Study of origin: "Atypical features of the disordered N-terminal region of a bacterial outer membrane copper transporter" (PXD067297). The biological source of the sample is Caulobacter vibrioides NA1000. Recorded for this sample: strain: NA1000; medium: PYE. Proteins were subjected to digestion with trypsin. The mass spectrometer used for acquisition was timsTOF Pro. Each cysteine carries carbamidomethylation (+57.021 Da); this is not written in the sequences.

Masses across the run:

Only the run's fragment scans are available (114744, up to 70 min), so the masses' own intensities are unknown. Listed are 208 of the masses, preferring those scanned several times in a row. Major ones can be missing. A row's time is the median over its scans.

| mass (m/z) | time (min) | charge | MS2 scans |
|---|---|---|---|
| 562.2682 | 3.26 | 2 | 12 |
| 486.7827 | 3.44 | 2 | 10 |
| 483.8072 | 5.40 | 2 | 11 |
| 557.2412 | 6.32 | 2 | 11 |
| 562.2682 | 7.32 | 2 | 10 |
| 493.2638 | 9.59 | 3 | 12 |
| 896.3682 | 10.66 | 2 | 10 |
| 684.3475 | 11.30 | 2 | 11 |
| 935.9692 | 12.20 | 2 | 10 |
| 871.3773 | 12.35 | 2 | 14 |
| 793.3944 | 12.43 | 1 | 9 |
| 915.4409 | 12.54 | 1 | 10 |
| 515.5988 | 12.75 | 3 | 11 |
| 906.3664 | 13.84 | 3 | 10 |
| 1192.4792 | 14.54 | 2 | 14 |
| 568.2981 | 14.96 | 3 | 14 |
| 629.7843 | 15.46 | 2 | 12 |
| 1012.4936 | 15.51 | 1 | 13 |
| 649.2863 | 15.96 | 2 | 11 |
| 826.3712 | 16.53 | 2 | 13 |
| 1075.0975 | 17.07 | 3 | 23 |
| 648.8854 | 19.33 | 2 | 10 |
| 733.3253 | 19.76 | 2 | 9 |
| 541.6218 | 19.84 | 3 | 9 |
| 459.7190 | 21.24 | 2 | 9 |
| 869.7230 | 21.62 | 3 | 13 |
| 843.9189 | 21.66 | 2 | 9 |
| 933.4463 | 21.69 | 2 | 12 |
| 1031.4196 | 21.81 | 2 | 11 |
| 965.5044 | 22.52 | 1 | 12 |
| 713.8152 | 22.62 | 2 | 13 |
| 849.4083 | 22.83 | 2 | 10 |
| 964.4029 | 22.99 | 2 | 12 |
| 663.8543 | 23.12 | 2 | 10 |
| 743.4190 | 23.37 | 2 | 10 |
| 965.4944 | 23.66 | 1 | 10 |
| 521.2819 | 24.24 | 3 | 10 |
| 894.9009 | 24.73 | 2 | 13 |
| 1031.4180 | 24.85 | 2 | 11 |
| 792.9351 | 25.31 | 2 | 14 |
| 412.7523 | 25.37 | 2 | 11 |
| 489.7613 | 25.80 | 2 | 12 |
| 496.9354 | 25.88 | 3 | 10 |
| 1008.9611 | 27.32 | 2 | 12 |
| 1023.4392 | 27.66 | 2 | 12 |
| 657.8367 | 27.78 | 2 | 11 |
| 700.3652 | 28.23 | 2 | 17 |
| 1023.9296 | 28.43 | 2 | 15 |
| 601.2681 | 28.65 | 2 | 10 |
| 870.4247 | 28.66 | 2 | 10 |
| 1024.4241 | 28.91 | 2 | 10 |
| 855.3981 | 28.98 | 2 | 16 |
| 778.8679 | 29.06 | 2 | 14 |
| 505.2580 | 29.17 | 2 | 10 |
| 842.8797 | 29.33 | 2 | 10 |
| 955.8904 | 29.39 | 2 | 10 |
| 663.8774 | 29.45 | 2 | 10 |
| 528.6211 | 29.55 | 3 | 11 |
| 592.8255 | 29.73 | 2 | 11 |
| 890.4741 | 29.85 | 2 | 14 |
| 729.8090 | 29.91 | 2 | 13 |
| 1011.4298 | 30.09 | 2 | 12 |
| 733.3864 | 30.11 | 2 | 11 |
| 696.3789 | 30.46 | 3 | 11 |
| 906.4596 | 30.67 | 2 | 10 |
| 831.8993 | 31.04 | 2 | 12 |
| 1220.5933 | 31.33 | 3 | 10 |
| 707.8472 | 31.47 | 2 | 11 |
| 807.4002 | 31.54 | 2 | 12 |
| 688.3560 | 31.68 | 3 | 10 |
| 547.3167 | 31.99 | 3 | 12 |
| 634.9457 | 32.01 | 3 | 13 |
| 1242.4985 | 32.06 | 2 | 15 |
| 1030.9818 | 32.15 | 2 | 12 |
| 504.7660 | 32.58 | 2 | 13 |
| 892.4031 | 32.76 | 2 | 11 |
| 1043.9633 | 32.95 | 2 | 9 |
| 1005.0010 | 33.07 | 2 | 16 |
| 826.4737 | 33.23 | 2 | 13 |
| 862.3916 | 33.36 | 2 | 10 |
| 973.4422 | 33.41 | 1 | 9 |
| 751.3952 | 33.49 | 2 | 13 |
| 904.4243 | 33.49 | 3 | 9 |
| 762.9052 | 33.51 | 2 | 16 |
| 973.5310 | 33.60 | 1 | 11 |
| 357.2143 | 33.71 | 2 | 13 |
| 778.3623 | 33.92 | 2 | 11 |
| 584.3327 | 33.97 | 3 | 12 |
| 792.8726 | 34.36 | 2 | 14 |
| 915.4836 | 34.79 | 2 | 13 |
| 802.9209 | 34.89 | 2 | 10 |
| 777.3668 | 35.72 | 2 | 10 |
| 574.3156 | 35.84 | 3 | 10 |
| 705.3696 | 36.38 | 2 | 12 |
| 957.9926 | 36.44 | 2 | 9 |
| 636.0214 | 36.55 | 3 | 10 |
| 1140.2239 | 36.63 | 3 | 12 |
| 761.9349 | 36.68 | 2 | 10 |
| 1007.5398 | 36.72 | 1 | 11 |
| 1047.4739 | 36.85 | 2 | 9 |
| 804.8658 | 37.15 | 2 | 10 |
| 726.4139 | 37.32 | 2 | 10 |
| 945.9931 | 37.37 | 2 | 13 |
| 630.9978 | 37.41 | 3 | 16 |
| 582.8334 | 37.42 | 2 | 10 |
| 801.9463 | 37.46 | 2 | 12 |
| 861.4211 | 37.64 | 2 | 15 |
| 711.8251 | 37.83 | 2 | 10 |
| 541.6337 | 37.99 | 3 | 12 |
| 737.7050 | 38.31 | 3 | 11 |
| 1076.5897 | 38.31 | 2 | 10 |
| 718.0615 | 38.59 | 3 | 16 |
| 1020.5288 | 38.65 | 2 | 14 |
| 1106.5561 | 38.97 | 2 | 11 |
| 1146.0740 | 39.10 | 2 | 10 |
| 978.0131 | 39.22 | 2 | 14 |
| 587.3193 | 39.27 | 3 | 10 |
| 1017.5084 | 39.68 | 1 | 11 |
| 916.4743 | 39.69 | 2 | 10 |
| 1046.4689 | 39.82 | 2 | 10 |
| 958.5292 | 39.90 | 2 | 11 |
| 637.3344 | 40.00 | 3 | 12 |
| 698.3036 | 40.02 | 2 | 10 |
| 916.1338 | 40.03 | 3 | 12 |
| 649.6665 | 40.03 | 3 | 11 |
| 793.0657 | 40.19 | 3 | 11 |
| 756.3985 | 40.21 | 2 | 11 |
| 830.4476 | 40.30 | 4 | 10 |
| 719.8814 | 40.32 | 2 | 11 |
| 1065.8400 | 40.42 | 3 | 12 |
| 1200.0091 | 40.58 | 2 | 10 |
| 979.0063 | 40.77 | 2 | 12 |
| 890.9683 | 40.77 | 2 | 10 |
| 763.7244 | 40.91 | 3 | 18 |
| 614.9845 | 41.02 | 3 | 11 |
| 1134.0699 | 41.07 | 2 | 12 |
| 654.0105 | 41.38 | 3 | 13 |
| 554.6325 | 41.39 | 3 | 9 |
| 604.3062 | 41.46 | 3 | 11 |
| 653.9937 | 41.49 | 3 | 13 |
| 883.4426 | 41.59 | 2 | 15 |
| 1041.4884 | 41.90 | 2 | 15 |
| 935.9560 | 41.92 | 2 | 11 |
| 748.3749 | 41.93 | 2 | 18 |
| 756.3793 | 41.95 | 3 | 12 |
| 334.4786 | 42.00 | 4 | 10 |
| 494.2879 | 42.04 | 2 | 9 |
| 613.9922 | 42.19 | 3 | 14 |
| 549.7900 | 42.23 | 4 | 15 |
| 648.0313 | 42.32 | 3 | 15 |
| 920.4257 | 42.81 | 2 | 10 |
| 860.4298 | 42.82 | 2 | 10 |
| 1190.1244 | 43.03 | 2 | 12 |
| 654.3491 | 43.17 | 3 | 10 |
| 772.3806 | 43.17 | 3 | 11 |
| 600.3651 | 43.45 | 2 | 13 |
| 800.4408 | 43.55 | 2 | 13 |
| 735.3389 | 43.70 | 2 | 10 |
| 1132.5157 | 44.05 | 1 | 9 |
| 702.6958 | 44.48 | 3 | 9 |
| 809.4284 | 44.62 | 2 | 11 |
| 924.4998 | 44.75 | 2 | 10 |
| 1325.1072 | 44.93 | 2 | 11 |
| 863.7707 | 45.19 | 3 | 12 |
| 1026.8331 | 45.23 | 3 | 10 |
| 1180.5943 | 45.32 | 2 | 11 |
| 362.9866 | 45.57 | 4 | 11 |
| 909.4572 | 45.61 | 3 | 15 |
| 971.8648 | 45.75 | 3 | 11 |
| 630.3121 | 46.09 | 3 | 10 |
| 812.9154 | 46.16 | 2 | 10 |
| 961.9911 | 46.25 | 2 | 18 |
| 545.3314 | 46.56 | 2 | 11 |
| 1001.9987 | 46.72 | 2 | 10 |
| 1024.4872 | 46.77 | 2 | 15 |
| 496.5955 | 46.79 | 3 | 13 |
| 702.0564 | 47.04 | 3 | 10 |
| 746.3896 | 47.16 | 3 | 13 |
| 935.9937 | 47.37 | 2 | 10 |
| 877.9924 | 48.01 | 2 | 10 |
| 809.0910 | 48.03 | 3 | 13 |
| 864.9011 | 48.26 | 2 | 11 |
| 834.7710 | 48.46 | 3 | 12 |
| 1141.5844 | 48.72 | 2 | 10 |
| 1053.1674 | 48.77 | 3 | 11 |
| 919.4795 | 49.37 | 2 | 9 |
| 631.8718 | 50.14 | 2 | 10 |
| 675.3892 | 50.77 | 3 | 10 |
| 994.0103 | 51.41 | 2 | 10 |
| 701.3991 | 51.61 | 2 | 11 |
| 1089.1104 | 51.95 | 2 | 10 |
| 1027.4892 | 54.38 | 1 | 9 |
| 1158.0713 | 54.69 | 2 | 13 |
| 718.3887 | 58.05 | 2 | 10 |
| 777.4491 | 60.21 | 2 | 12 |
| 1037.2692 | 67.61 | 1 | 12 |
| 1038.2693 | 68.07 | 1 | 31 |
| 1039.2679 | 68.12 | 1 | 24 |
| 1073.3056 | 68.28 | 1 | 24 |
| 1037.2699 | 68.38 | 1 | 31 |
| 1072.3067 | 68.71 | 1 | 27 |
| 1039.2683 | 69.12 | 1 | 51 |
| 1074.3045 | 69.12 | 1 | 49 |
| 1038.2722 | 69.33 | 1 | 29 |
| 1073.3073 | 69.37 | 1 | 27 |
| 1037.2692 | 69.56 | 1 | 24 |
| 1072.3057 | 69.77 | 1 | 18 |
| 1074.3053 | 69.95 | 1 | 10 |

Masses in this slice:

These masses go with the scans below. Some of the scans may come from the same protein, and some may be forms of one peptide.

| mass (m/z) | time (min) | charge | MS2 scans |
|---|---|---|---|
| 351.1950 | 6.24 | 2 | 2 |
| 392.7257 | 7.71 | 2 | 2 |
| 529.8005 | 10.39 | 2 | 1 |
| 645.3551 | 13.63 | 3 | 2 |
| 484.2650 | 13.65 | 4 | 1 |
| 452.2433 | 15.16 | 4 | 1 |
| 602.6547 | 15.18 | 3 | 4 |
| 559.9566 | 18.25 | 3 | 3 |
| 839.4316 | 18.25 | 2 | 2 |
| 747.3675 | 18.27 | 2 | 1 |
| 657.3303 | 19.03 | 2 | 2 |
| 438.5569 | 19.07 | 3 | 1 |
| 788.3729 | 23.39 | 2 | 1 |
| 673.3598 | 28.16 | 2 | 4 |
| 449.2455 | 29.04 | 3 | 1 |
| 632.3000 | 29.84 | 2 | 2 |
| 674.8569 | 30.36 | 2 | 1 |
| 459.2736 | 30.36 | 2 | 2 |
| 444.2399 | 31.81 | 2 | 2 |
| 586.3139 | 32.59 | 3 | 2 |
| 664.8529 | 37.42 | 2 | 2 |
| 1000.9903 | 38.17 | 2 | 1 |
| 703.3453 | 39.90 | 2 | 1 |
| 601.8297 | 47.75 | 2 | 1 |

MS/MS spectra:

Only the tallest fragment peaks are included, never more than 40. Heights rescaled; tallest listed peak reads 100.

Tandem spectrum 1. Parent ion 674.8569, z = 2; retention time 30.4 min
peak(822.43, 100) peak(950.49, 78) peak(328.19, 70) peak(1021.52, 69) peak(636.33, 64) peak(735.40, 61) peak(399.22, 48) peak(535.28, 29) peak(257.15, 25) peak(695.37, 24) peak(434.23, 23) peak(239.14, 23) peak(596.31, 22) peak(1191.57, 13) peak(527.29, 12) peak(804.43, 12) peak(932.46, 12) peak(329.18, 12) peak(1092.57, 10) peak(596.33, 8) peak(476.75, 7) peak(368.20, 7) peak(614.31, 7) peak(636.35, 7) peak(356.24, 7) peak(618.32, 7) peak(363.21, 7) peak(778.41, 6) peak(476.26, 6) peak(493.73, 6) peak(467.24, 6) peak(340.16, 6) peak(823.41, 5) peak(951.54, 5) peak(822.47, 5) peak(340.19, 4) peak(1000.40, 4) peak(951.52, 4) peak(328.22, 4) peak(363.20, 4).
Peak identities: 363.20: y3; 434.23: y4; 535.28: y5; 636.33: y6; 735.40: y7; 822.43: y8; 950.49: y9; 1021.52: y10; 1092.57: y11; 257.15: b2; 328.19: b3; 399.22: b4; 527.29: b5; 614.31: b6; 618.32: y6-18; 804.43: y8-18; 467.24: y9-17^2; 239.14: b2-18; 596.31: b6-18; 695.37: b7-18
Proposed sequence: [+42.0106]-TIAAQSVTTATSR
Probability: 99%
Close rivals: none
Source protein: Cation pump-linked membrane protein fixH (fixH, A0A0H3C9G3)

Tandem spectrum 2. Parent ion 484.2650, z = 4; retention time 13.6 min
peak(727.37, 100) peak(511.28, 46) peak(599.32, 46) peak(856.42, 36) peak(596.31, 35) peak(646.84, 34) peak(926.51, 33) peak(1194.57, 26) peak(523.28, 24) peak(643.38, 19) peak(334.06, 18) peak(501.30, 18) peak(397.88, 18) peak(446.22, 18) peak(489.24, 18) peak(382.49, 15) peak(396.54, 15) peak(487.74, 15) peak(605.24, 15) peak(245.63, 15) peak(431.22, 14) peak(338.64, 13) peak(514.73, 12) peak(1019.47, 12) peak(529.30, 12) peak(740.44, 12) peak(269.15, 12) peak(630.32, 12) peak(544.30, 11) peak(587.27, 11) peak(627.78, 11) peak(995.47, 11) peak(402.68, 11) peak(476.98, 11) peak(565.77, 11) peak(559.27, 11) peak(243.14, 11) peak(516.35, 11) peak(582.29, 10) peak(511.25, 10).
Peak identities: 516.35: y4; 740.44: y6; 926.51: y8; 596.31: y11^2; 397.88: y11^3; 646.84: y12^2; 529.30: b5; 523.28: y9-18^2; 511.28: b5-18; 501.30: a5
Proposed sequence: KAIDTITAGHADSHQLKK
Probability: 90%
Close rivals: none
Source protein: Amino acid transporter (CCNA_00435, A0A0H3C3Q5)

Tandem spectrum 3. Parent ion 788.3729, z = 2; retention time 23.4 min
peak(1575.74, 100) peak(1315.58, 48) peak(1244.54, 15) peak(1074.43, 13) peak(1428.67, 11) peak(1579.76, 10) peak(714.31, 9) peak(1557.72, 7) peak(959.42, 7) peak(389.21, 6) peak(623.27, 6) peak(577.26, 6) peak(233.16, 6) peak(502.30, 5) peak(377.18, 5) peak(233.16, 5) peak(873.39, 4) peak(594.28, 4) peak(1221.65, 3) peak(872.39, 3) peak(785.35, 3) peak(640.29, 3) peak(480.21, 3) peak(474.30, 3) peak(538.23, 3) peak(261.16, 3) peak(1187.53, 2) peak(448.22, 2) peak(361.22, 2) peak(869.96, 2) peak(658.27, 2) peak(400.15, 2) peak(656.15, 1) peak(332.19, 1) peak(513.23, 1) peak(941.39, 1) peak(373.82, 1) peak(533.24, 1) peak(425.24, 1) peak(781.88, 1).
Peak identities: 377.18: y3; 448.22: y4; 577.26: y5; 714.31: y6; 785.35: y7; 872.39: y8; 959.42: y9; 480.21: y9^2; 1074.43: y10; 1187.53: y11; 594.28: y11^2; 1244.54: y12; 1315.58: y13; 1428.67: y14; 261.16: b2; 332.19: b3; 389.21: b4; 502.30: b5; 941.39: y9-18; 233.16: a2; 361.22: a4; 474.30: a5; 1575.74: prec
Proposed sequence: FIAGIDSSAHEASDR
Probability: 99%
Close rivals: none
Source protein: Dihydropteroate synthase (CCNA_03332, A0A0H3CCU6)

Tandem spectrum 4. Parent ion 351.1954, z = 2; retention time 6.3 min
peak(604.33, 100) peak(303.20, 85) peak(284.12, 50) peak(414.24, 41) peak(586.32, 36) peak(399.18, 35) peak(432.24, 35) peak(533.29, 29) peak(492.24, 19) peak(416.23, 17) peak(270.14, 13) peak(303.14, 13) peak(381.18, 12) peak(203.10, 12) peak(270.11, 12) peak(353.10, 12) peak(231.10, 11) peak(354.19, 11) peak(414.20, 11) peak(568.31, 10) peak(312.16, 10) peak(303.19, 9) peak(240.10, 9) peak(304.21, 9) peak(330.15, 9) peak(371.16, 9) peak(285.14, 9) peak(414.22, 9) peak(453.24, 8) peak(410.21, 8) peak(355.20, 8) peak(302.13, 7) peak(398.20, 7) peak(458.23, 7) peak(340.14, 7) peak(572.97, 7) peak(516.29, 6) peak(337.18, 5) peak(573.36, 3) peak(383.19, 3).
Peak identities: 303.20: y3; 432.24: y4; 533.29: y5; 604.33: y6; 270.14: b3; 399.18: b4; 586.32: y6-18; 381.18: b4-18; 284.12: internal-ATE-18; 302.13: internal-ATE
Proposed sequence: PATEVGK
Probability: 90%
Close rivals: none
Source protein: Cation pump-linked membrane protein fixH (fixH, A0A0H3C9G3)

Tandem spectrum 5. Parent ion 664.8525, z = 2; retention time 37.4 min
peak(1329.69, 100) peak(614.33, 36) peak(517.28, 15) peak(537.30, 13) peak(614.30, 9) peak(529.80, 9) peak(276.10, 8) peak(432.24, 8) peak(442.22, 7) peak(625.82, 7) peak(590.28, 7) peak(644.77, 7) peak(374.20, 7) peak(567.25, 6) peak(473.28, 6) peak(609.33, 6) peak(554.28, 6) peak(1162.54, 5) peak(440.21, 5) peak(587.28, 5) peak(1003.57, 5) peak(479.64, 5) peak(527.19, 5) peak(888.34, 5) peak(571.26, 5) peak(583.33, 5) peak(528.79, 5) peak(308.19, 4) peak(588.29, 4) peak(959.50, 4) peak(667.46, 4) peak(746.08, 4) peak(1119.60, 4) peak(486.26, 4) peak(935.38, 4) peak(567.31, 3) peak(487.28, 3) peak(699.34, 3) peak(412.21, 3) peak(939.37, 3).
Peak identities: 517.28: y5; 614.33: y6; 609.33: y11^2; 440.21: b4; 587.28: b5
Proposed sequence: [-17.0265]-QTLNFKPLGDGR
Probability: 90%
Close rivals: none
Source protein: Cation pump-linked membrane protein fixH (fixH, A0A0H3C9G3)

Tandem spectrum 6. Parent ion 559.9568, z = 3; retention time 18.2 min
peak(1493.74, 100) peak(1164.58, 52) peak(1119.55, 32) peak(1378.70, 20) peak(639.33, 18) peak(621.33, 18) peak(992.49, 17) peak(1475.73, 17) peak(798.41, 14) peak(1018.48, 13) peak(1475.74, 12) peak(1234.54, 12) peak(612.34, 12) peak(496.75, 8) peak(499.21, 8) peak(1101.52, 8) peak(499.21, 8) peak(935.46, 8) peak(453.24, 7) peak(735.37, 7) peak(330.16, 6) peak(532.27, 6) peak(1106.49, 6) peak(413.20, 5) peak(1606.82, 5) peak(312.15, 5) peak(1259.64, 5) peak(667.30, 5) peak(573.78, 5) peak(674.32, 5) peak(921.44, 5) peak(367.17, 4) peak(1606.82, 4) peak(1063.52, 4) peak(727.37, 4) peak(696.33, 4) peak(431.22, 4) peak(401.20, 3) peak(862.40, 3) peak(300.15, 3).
Peak identities: 612.34: y5; 727.37: y6; 798.41: y7; 935.46: y8; 992.49: y9; 496.75: y9^2; 1063.52: y10; 532.27: y10^2; 1164.58: y11; 639.33: y12^2; 1378.70: y13; 1493.74: y14; 1606.82: y15; 300.15: b3; 401.20: b4; 573.78: y11-18^2; 1259.64: y12-18; 1475.73: y14-18; 312.15: internal-IDT-18; 330.16: internal-IDT; 367.17: internal-TAGH
Proposed sequence: AIDTITAGHADSHQLK
Probability: 99%
Close rivals: none
Source protein: Amino acid transporter (CCNA_00435, A0A0H3C3Q5)
Further peaks fit a co-eluting peptide: TPDANPAPLSH/2 at m/z 560.28, with 453.24: y4; 499.21: b5; 621.33: y6; 667.30: b7; 735.37: y7; 921.44: y9

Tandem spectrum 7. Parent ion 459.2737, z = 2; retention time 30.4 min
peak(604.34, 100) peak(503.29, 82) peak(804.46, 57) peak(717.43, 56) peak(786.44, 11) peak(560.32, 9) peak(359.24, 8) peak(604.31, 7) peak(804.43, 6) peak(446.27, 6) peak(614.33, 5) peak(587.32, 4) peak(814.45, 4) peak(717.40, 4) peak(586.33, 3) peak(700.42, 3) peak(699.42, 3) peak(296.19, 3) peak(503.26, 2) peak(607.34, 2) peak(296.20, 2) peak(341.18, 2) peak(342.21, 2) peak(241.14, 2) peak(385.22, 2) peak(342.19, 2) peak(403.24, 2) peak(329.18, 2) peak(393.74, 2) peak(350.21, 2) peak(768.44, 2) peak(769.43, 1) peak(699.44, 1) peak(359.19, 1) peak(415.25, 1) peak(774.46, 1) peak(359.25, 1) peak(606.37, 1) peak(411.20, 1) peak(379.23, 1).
Peak identities: 359.24: y3; 446.27: y4; 503.29: y5; 604.34: y6; 717.43: y7; 804.46: y8; 415.25: b4; 342.21: y3-17; 586.33: y6-18; 587.32: y6-17; 699.42: y7-18; 350.21: y7-18^2; 786.44: y8-18; 296.20: b3-18; 329.18: internal-GSLA; 359.19: internal-SLTG
Proposed sequence: LSLTGSLAR
Probability: 99%
Close rivals: none
Source protein: Cation pump-linked membrane protein fixH (fixH, A0A0H3C9G3)

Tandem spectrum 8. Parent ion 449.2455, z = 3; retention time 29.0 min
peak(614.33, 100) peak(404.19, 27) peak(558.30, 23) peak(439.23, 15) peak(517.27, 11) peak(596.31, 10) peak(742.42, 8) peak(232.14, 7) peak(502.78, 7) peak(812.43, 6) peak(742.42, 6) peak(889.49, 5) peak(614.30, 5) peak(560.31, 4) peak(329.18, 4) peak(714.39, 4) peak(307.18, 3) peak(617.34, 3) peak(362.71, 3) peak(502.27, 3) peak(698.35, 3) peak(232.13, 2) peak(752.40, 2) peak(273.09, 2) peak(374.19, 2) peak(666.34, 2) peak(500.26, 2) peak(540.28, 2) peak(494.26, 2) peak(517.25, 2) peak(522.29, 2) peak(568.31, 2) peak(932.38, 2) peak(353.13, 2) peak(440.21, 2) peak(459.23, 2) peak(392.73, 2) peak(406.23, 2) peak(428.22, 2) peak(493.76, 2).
Peak identities: 232.14: y2; 404.19: y4; 517.27: y5; 614.33: y6; 742.42: y7; 889.49: y8; 502.27: y9^2; 362.71: y7-18^2; 493.76: y9-17^2; 439.23: b4-18; 440.21: b4-17; 714.39: b6-18; 812.43: b7-17; 406.23: b7-18^2
Proposed sequence: QTLNFKPLGDGR
Probability: 99%
Close rivals: none
Source protein: Cation pump-linked membrane protein fixH (fixH, A0A0H3C9G3)

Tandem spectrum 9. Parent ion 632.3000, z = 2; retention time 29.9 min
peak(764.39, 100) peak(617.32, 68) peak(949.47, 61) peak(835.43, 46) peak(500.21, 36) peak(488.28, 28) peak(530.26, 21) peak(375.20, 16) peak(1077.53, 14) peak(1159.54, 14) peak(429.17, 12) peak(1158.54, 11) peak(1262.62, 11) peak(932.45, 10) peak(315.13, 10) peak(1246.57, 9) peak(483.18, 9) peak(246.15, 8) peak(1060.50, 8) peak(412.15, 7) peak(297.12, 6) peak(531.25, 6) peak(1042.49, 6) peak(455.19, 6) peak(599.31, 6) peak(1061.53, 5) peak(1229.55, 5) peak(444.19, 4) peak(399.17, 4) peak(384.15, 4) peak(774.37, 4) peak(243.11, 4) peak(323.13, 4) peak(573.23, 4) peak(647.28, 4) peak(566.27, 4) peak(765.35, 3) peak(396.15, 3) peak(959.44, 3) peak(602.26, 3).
Peak identities: 246.15: y2; 375.20: y3; 488.28: y4; 617.32: y5; 764.39: y6; 835.43: y7; 949.47: y8; 1077.53: y9; 315.13: b3; 429.17: b4; 500.21: b5; 647.28: b6; 599.31: y5-18; 932.45: y8-17; 1060.50: y9-17; 530.26: y9-18^2; 566.27: y10-17^2; 297.12: b3-18; 412.15: b4-17; 483.18: b5-17; 243.11: internal-QN
Proposed sequence: DAQNAFELEAR
Probability: 99%
Close rivals: none
Source protein: Cation pump-linked membrane protein fixH (fixH, A0A0H3C9G3)

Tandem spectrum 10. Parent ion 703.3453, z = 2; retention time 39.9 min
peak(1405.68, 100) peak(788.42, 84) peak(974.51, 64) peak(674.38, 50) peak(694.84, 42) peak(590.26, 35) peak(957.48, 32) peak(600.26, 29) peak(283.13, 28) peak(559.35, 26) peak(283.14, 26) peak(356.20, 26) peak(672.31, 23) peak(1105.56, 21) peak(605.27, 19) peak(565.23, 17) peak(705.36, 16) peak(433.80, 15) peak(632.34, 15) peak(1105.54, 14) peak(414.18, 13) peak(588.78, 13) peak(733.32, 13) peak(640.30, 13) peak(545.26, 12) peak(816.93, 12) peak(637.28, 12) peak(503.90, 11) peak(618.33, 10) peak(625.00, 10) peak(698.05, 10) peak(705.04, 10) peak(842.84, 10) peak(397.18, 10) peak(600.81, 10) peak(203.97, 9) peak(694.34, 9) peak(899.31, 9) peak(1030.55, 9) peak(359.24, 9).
Peak identities: 359.24: y3; 559.35: y5; 674.38: y6; 788.42: y7; 974.51: y8; 1105.54: y9; 283.14: b4-18; 414.18: b5-18; 600.26: b6-18; 694.34: prec-18^2; 1405.68: prec
Proposed sequence: AGATMWNDVTALR
Probability: 99%
Close rivals: none
Source protein: Dihydropteroate synthase (CCNA_03332, A0A0H3CCU6)

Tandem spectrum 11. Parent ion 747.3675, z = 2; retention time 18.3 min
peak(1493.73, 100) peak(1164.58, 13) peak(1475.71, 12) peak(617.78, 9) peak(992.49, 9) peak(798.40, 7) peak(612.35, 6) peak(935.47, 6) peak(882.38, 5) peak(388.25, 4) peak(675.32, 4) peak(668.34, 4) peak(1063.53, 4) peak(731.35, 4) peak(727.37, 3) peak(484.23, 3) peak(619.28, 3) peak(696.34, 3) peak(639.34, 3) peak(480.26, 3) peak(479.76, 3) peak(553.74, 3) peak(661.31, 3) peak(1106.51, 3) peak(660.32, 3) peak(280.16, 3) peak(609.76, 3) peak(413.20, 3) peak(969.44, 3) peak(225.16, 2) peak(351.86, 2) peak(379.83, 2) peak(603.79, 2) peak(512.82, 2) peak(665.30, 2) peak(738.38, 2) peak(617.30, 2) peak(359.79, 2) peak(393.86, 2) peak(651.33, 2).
Against scan 6, the neutral mass is about 184.13 Da lighter. Shared peaks include that scan's y5, y6, y7, y8, y9, y10, y11 and y12^2.
Peak identities: 388.25: y3; 612.35: y5; 727.37: y6; 798.40: y7; 935.47: y8; 992.49: y9; 1063.53: y10; 1164.58: y11; 639.34: y12^2; 696.34: b7; 882.38: b9; 969.44: b10; 1106.51: b11; 553.74: b11^2; 617.78: b12^2; 413.20: b4-18; 484.23: b5-18; 665.30: b13-18^2; 1493.73: prec
Proposed sequence: DTITAGHADSHQLK
Probability: 99%
Close rivals: none
Source protein: Amino acid transporter (CCNA_00435, A0A0H3C3Q5)

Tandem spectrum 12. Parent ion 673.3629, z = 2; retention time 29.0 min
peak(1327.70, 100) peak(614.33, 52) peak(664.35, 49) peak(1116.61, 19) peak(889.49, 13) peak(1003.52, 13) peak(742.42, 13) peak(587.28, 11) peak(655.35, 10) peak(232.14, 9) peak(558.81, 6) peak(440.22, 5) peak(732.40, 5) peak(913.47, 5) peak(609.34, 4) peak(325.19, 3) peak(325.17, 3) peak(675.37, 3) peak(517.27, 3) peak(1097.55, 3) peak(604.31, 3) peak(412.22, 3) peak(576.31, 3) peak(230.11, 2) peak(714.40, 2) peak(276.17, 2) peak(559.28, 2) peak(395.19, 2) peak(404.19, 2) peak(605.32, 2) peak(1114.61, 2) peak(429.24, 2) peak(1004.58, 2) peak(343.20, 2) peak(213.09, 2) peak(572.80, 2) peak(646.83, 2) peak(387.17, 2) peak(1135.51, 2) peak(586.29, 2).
The same neutral mass as scan 8, at another charge and at about the same time. The peaks in common include scan 8's y2, y4, y5, y6, y7 and y8.
Peak identities: 232.14: y2; 404.19: y4; 517.27: y5; 614.33: y6; 742.42: y7; 889.49: y8; 1003.52: y9; 1116.61: y10; 558.81: y10^2; 609.34: y11^2; 230.11: b2; 343.20: b3; 604.31: b5; 732.40: b6; 1114.61: b10; 387.17: y4-17; 213.09: b2-17; 325.19: b3-18; 440.22: b4-17; 586.29: b5-18; 587.28: b5-17; 714.40: b6-18; 1097.55: b10-17; 576.31: a5; 664.35: prec-18^2; 276.17: internal-FK
Proposed sequence: QTLNFKPLGDGR
Probability: 99%
Close rivals: none
Source protein: Cation pump-linked membrane protein fixH (fixH, A0A0H3C9G3)

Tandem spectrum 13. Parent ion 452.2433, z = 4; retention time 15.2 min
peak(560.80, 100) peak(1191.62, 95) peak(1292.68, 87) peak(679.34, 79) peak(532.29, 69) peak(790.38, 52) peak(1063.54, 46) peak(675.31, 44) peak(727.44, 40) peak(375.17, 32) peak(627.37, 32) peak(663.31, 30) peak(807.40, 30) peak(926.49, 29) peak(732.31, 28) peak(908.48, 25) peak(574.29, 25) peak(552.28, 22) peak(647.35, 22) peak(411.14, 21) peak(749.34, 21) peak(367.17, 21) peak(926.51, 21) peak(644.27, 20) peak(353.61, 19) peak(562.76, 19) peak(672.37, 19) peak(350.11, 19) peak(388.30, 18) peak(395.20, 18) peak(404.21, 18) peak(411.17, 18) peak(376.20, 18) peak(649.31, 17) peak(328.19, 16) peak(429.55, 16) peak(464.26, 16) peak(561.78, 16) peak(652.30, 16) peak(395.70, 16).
Against scan 6, the neutral mass is about 128.10 Da heavier. Moved by the same mass, divided by the ion's charge: that scan's y7 to 926.51 (y8 here), y9^2 to 560.80 (y10^2 here), y10 to 1191.62 (y11 here), y11 to 1292.68 (y12 here).
Peak identities: 388.30: y3; 926.51: y8; 532.29: y9^2; 560.80: y10^2; 1191.62: y11; 1292.68: y12; 552.28: y10-17^2
Proposed sequence: AIDTITAGHADSHQLKK
Probability: 90%
Close rivals: none
Source protein: Amino acid transporter (CCNA_00435, A0A0H3C3Q5)

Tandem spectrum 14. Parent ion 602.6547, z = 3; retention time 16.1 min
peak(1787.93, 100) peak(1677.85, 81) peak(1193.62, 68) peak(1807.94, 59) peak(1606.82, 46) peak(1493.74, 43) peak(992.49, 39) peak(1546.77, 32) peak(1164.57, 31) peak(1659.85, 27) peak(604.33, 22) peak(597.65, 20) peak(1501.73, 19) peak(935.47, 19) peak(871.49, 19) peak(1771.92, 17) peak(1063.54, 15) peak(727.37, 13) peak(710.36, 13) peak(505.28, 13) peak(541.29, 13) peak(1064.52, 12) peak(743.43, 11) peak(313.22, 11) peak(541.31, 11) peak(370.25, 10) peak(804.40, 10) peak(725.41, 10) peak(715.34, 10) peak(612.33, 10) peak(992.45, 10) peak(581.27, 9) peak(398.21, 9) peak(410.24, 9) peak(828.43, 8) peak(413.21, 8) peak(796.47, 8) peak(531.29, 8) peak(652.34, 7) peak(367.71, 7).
Compared with scan 6, the neutral mass is about 128.09 Da heavier. Recurring here: scan 6's y5, y6, y8, y9, y10, y11, y14 and y15.
Peak identities: 612.33: y5; 727.37: y6; 935.47: y8; 992.49: y9; 1063.54: y10; 1164.57: y11; 1493.74: y14; 1606.82: y15; 1677.85: y16; 313.22: b3; 743.43: b7; 871.49: b9; 1546.77: b15; 1659.85: b16; 710.36: y6-17; 410.24: b4-18; 725.41: b7-18; 796.47: b8-18; 531.29: b11-18^2
Proposed sequence: KAIDTITAGHADSHQLK
Probability: 99%
Close rivals: none
Source protein: Amino acid transporter (CCNA_00435, A0A0H3C3Q5)

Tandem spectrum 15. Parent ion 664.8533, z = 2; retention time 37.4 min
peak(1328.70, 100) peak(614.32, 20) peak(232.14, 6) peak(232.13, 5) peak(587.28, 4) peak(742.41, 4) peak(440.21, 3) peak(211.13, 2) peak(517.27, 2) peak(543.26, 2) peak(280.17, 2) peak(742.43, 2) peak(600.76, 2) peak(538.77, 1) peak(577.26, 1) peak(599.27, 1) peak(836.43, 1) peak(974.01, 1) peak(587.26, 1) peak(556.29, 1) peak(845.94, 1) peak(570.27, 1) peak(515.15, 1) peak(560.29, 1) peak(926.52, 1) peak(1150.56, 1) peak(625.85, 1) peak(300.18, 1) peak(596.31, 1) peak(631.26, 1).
The same precursor as scan 5 and at about the same time. Shared peaks include scan 5's b4, b5, y5 and y6.
Peak identities: 232.14: y2; 517.27: y5; 614.32: y6; 742.41: y7; 440.21: b4; 587.28: b5; 596.31: y6-18
Proposed sequence: [-17.0265]-QTLNFKPLGDGR
Probability: 90%
Close rivals: none
Source protein: Cation pump-linked membrane protein fixH (fixH, A0A0H3C9G3)

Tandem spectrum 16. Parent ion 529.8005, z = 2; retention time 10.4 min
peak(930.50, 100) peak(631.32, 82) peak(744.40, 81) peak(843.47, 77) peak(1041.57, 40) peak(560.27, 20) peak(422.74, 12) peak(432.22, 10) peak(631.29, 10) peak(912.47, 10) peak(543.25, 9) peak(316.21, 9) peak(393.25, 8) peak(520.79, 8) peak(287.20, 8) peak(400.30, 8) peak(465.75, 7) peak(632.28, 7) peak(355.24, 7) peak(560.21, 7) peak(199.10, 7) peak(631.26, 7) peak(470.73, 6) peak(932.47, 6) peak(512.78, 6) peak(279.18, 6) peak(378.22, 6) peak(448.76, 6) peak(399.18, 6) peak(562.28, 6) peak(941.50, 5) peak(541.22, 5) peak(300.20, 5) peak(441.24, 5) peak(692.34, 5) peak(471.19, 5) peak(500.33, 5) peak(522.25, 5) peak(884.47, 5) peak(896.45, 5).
Peak identities: 432.22: y3; 560.27: y4; 631.32: y5; 744.40: y6; 843.47: y7; 930.50: y8; 465.75: y8^2; 378.22: b7^2; 884.47: b8; 543.25: y4-17; 287.20: a3; 520.79: prec-18^2
Proposed sequence: KSVLAQQER
Probability: 99%
Close rivals: none
Source protein: Amino acid transporter (CCNA_00435, A0A0H3C3Q5)

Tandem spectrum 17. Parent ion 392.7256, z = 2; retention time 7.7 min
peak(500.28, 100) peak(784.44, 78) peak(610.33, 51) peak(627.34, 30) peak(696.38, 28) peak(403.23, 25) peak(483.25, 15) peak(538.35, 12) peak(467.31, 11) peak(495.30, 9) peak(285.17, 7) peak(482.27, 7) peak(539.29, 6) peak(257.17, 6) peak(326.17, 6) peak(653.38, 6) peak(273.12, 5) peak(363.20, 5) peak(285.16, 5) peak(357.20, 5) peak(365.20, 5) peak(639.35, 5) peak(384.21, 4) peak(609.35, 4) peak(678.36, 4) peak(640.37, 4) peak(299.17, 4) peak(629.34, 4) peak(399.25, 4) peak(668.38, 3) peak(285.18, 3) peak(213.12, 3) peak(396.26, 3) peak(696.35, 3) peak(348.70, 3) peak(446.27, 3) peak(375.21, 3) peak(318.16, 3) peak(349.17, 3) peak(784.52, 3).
Peak identities: 403.23: y3; 500.28: y4; 357.20: y6^2; 285.17: b3; 495.30: b5; 610.33: b6; 273.12: y2-17; 482.27: y4-18; 483.25: y4-17; 639.35: y5-17; 696.38: y6-17; 348.70: y6-17^2; 365.20: b4-17; 467.31: a5; 384.21: prec-17^2; 784.44: prec; 326.17: internal-PLD
Proposed sequence: AGRPLDR
Probability: 98%
Close rivals: none
Source protein: Cation pump-linked membrane protein fixH (fixH, A0A0H3C9G3)

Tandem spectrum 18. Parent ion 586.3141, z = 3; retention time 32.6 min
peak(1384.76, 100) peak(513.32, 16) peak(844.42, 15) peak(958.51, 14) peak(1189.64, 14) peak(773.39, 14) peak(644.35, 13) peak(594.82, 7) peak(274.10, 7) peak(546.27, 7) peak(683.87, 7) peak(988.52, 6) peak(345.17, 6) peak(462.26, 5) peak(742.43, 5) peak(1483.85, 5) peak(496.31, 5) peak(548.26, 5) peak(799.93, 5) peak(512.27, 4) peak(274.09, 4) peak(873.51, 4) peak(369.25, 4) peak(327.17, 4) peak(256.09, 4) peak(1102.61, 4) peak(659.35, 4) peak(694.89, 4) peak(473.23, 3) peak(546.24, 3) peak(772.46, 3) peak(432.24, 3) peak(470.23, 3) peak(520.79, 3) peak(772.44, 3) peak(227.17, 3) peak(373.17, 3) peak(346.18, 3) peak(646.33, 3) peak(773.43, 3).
Peak identities: 513.32: y5; 772.46: y7; 873.51: y8; 988.52: y9; 594.82: y11^2; 644.35: y12^2; 1384.76: y13; 1483.85: y14; 742.43: y14^2; 799.93: y15^2; 274.10: b3; 373.17: b4; 470.23: b5; 683.87: y13-18^2; 256.09: b3-18; 512.27: internal-PVSID
Proposed sequence: ASDVPVSIDTMKPAVAR
Probability: 99%
Close rivals: none
Source protein: Dihydropteroate synthase (CCNA_03332, A0A0H3CCU6)

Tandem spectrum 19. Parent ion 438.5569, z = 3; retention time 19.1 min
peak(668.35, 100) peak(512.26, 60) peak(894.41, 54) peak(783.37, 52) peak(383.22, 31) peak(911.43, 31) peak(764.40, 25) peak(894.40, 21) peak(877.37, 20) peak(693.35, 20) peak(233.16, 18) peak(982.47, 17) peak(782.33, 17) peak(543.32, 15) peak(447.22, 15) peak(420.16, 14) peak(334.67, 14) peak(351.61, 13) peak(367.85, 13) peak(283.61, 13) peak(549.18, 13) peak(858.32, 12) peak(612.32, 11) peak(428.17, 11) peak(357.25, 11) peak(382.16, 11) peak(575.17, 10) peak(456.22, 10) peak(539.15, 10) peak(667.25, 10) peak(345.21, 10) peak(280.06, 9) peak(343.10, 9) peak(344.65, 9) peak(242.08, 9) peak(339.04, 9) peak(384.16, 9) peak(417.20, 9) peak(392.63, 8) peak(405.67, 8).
Peak identities: 383.22: y3; 512.26: y4; 668.35: y6; 334.67: y6^2; 783.37: y7; 911.43: y8; 456.22: y8^2; 982.47: y9; 894.41: y8-17; 447.22: y8-18^2; 233.16: a2
Proposed sequence: FLAAQDGVEHAR
Probability: 99%
Close rivals: none
Source protein: Dihydropteroate synthase (CCNA_03332, A0A0H3CCU6)

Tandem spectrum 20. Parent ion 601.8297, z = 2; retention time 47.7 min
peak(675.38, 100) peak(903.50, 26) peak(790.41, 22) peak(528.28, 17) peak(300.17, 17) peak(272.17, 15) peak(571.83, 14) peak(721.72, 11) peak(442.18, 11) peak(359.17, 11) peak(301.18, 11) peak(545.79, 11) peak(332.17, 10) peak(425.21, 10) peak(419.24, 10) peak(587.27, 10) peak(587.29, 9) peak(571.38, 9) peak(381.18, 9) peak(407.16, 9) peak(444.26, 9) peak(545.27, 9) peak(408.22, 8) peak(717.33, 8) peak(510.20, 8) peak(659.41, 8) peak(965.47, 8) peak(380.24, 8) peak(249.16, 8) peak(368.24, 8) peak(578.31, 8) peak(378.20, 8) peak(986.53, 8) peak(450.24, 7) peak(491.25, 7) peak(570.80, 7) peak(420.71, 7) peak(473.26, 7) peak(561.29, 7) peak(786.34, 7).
Peak identities: 408.22: y4; 675.38: y7; 790.41: y8; 903.50: y9; 300.17: b2; 528.28: b4; 272.17: a2
Proposed sequence: IWLDPGIGFGK
Probability: 90%
Close rivals: none
Source protein: Dihydropteroate synthase (CCNA_03332, A0A0H3CCU6)

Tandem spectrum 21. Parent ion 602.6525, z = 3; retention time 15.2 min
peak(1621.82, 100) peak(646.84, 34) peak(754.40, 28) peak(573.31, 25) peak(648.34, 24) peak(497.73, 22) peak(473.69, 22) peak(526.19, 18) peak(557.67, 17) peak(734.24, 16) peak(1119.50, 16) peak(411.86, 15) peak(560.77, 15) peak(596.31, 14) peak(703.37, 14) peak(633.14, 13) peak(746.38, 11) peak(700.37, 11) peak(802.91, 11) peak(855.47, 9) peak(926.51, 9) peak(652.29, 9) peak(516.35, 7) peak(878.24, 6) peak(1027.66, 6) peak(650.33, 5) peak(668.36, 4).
Relative to scan 6, this peptide measures about 128.09 Da heavier. Moved by the same mass, divided by the ion's charge: scan 6's y6 to 855.47 (y7 here), y7 to 926.51 (y8 here), y10^2 to 596.31 (y11^2 here), y14 to 1621.82 (y15 here).
Peak identities: 516.35: y4; 855.47: y7; 926.51: y8; 596.31: y11^2; 646.84: y12^2; 1621.82: y15; 802.91: y15-17^2; 668.36: b7-18
Proposed sequence: AIDTITAGHADSHQLKK
Probability: 90%
Close rivals: none
Source protein: Amino acid transporter (CCNA_00435, A0A0H3C3Q5)

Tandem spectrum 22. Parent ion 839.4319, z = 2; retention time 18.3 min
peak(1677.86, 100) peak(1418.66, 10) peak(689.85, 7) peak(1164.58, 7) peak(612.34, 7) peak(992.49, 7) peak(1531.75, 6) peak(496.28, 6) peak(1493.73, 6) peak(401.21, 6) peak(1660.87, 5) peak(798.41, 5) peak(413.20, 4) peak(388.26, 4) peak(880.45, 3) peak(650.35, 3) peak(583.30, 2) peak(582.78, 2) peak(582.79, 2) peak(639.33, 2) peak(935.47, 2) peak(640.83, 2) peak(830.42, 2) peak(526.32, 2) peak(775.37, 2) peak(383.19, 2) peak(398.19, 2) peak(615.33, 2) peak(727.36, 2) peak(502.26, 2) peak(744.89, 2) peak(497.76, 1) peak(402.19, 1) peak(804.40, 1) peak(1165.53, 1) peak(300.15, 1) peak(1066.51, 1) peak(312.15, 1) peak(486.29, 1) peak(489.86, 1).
The same neutral mass as scan 6, in a different charge state and at about the same time. The peaks in common include that scan's y5, y6, y7, y8, y9, y11, y12^2 and y14.
Peak identities: 388.26: y3; 612.34: y5; 727.36: y6; 798.41: y7; 935.47: y8; 992.49: y9; 1164.58: y11; 582.79: y11^2; 639.33: y12^2; 689.85: y13^2; 1493.73: y14; 300.15: b3; 401.21: b4; 615.33: b6; 880.45: b9; 1066.51: b11; 1418.66: b14; 1531.75: b15; 383.19: b4-18; 496.28: b5-18; 830.42: prec-18^2; 1677.86: prec
Proposed sequence: AIDTITAGHADSHQLK
Probability: 99%
Close rivals: none
Source protein: Amino acid transporter (CCNA_00435, A0A0H3C3Q5)

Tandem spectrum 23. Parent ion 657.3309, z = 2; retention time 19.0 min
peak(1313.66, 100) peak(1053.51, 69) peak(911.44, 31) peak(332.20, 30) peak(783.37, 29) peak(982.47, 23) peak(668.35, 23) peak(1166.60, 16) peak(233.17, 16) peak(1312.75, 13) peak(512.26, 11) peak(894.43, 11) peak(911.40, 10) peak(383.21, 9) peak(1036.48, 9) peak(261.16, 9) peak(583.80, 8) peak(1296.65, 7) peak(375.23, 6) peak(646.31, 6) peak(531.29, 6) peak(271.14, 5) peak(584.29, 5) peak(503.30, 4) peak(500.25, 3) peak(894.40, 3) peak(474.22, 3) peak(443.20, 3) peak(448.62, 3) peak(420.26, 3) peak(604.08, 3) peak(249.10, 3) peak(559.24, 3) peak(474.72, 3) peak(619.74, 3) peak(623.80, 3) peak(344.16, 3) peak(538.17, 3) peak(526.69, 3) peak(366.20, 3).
The same neutral mass as scan 19, in a different charge state and at about the same time. Shared peaks include that scan's y3, y4, y6, y7, y8 and y9.
Peak identities: 383.21: y3; 512.26: y4; 668.35: y6; 783.37: y7; 911.44: y8; 982.47: y9; 1053.51: y10; 1166.60: y11; 583.80: y11^2; 261.16: b2; 332.20: b3; 531.29: b5; 646.31: b6; 894.40: y8-17; 1036.48: y10-17; 233.17: a2; 503.30: a5; 1313.66: prec; 271.14: internal-AAQ
Proposed sequence: FLAAQDGVEHAR
Probability: 99%
Close rivals: none
Source protein: Dihydropteroate synthase (CCNA_03332, A0A0H3CCU6)

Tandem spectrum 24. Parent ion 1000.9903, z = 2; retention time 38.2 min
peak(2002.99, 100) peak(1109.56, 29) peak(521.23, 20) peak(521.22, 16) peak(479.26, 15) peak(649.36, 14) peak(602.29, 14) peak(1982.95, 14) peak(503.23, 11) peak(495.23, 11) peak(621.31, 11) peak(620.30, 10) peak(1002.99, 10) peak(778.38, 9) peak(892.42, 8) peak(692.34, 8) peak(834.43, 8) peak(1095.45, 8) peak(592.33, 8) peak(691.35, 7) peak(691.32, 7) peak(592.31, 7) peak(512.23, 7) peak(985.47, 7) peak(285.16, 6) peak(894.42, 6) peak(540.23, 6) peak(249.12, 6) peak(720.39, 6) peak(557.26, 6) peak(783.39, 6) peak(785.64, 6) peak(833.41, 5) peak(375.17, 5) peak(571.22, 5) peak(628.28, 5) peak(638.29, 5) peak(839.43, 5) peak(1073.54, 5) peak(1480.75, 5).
Peak identities: 479.26: y4; 649.36: y6; 1109.56: y10; 1480.75: y14; 833.41: y16^2; 521.23: b5; 620.30: b6; 691.35: b7; 778.38: b8; 892.42: b9; 375.17: b4-18; 503.23: b5-18; 602.29: b6-18; 592.31: a6; 285.16: internal-GQV
Proposed sequence: TFSGQVASNPYEAGLAFNK
Probability: 90%
Close rivals: none
Source protein: Cation pump-linked membrane protein fixH (fixH, A0A0H3C9G3)

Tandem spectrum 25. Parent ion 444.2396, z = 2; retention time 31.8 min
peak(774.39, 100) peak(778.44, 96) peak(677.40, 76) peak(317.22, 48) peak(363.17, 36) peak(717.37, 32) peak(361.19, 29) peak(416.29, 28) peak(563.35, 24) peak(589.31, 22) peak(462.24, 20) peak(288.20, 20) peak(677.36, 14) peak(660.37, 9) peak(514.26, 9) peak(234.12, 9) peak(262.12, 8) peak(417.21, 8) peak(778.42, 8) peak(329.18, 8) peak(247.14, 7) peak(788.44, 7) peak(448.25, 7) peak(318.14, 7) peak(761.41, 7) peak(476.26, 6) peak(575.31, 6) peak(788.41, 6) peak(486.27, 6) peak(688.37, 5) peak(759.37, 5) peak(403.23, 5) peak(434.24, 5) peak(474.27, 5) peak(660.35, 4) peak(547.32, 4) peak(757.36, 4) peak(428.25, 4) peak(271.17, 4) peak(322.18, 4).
Peak identities: 288.20: y2; 403.23: y3; 589.31: y4; 660.35: y5; 717.37: y6; 774.39: y7; 757.36: y7-17
Proposed sequence: LGGAWDLR
Probability: 99%
Close rivals: none
Source protein: Cation pump-linked membrane protein fixH (fixH, A0A0H3C9G3)

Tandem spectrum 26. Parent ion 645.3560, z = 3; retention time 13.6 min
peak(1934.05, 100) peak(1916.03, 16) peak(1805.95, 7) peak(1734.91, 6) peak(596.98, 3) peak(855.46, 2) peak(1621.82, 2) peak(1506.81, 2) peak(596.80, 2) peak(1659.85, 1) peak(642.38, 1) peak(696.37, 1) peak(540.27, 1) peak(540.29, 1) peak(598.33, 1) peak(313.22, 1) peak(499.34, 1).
Relative to scan 14, the neutral mass is about 128.10 Da heavier. Shared peaks include that scan's b3 and b16. Shifted by that mass: that scan's y6 to 855.46 (y7 here), y14 to 1621.82 (y15 here), y15 to 1734.91 (y16 here), y16 to 1805.95 (y17 here).
Peak identities: 855.46: y7; 1506.81: y14; 1621.82: y15; 1734.91: y16; 1805.95: y17; 313.22: b3; 642.38: b6; 540.29: b11^2; 1659.85: b16; 1934.05: prec
Proposed sequence: KAIDTITAGHADSHQLKK
Probability: 90%
Close rivals: none
Source protein: Amino acid transporter (CCNA_00435, A0A0H3C3Q5)

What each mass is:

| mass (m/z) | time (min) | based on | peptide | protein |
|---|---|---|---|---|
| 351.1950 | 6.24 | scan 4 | PATEVGK | fixH |
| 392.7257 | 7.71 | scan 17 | AGRPLDR | fixH |
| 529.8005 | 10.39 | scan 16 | KSVLAQQER | Amino acid transporter (A0A0H3C3Q5) |
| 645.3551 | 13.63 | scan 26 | KAIDTITAGHADSHQLKK | Amino acid transporter (A0A0H3C3Q5) |
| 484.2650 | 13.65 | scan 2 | KAIDTITAGHADSHQLKK | Amino acid transporter (A0A0H3C3Q5) |
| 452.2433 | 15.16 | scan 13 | AIDTITAGHADSHQLKK | Amino acid transporter (A0A0H3C3Q5) |
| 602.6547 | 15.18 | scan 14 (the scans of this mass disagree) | KAIDTITAGHADSHQLK | Amino acid transporter (A0A0H3C3Q5) |
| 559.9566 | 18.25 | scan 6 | AIDTITAGHADSHQLK | Amino acid transporter (A0A0H3C3Q5) |
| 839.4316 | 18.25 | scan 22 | AIDTITAGHADSHQLK | Amino acid transporter (A0A0H3C3Q5) |
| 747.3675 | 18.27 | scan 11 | DTITAGHADSHQLK | Amino acid transporter (A0A0H3C3Q5) |
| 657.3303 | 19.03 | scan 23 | FLAAQDGVEHAR | Dihydropteroate synthase (A0A0H3CCU6) |
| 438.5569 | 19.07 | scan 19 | FLAAQDGVEHAR | Dihydropteroate synthase (A0A0H3CCU6) |
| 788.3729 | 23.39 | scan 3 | FIAGIDSSAHEASDR | Dihydropteroate synthase (A0A0H3CCU6) |
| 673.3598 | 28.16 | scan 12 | QTLNFKPLGDGR | fixH |
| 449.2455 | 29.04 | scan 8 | QTLNFKPLGDGR | fixH |
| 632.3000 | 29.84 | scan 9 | DAQNAFELEAR | fixH |
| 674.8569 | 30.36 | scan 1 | [+42.0106]-TIAAQSVTTATSR | fixH |
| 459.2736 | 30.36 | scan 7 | LSLTGSLAR | fixH |
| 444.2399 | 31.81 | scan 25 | LGGAWDLR | fixH |
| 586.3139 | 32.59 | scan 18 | ASDVPVSIDTMKPAVAR | Dihydropteroate synthase (A0A0H3CCU6) |
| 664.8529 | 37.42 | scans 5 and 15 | [-17.0265]-QTLNFKPLGDGR | fixH |
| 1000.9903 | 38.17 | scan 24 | TFSGQVASNPYEAGLAFNK | fixH |
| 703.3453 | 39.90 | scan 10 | AGATMWNDVTALR | Dihydropteroate synthase (A0A0H3CCU6) |
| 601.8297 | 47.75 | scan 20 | IWLDPGIGFGK | Dihydropteroate synthase (A0A0H3CCU6) |

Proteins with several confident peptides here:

- Scans 1, 4, 5, 7, 8, 9, 12, 15, 17, 24 and 25: 8 peptides of Cation pump-linked membrane protein fixH (fixH, A0A0H3C9G3). These scans cover residues 2-14, 48-66, 99-133, 140-147 and 152-162 of its 166 residues.
- Scans 2, 6, 11, 13, 14, 16, 21, 22 and 26: 6 peptides of Amino acid transporter (CCNA_00435, A0A0H3C3Q5). These scans cover residues 15-32 and 474-482 of its 483 residues.
- Scans 3, 10, 18, 19, 20 and 23: 5 peptides of Dihydropteroate synthase (CCNA_03332, A0A0H3CCU6). These scans cover residues 26-37, 80-96, 101-113, 175-185 and 216-230 of its 274 residues.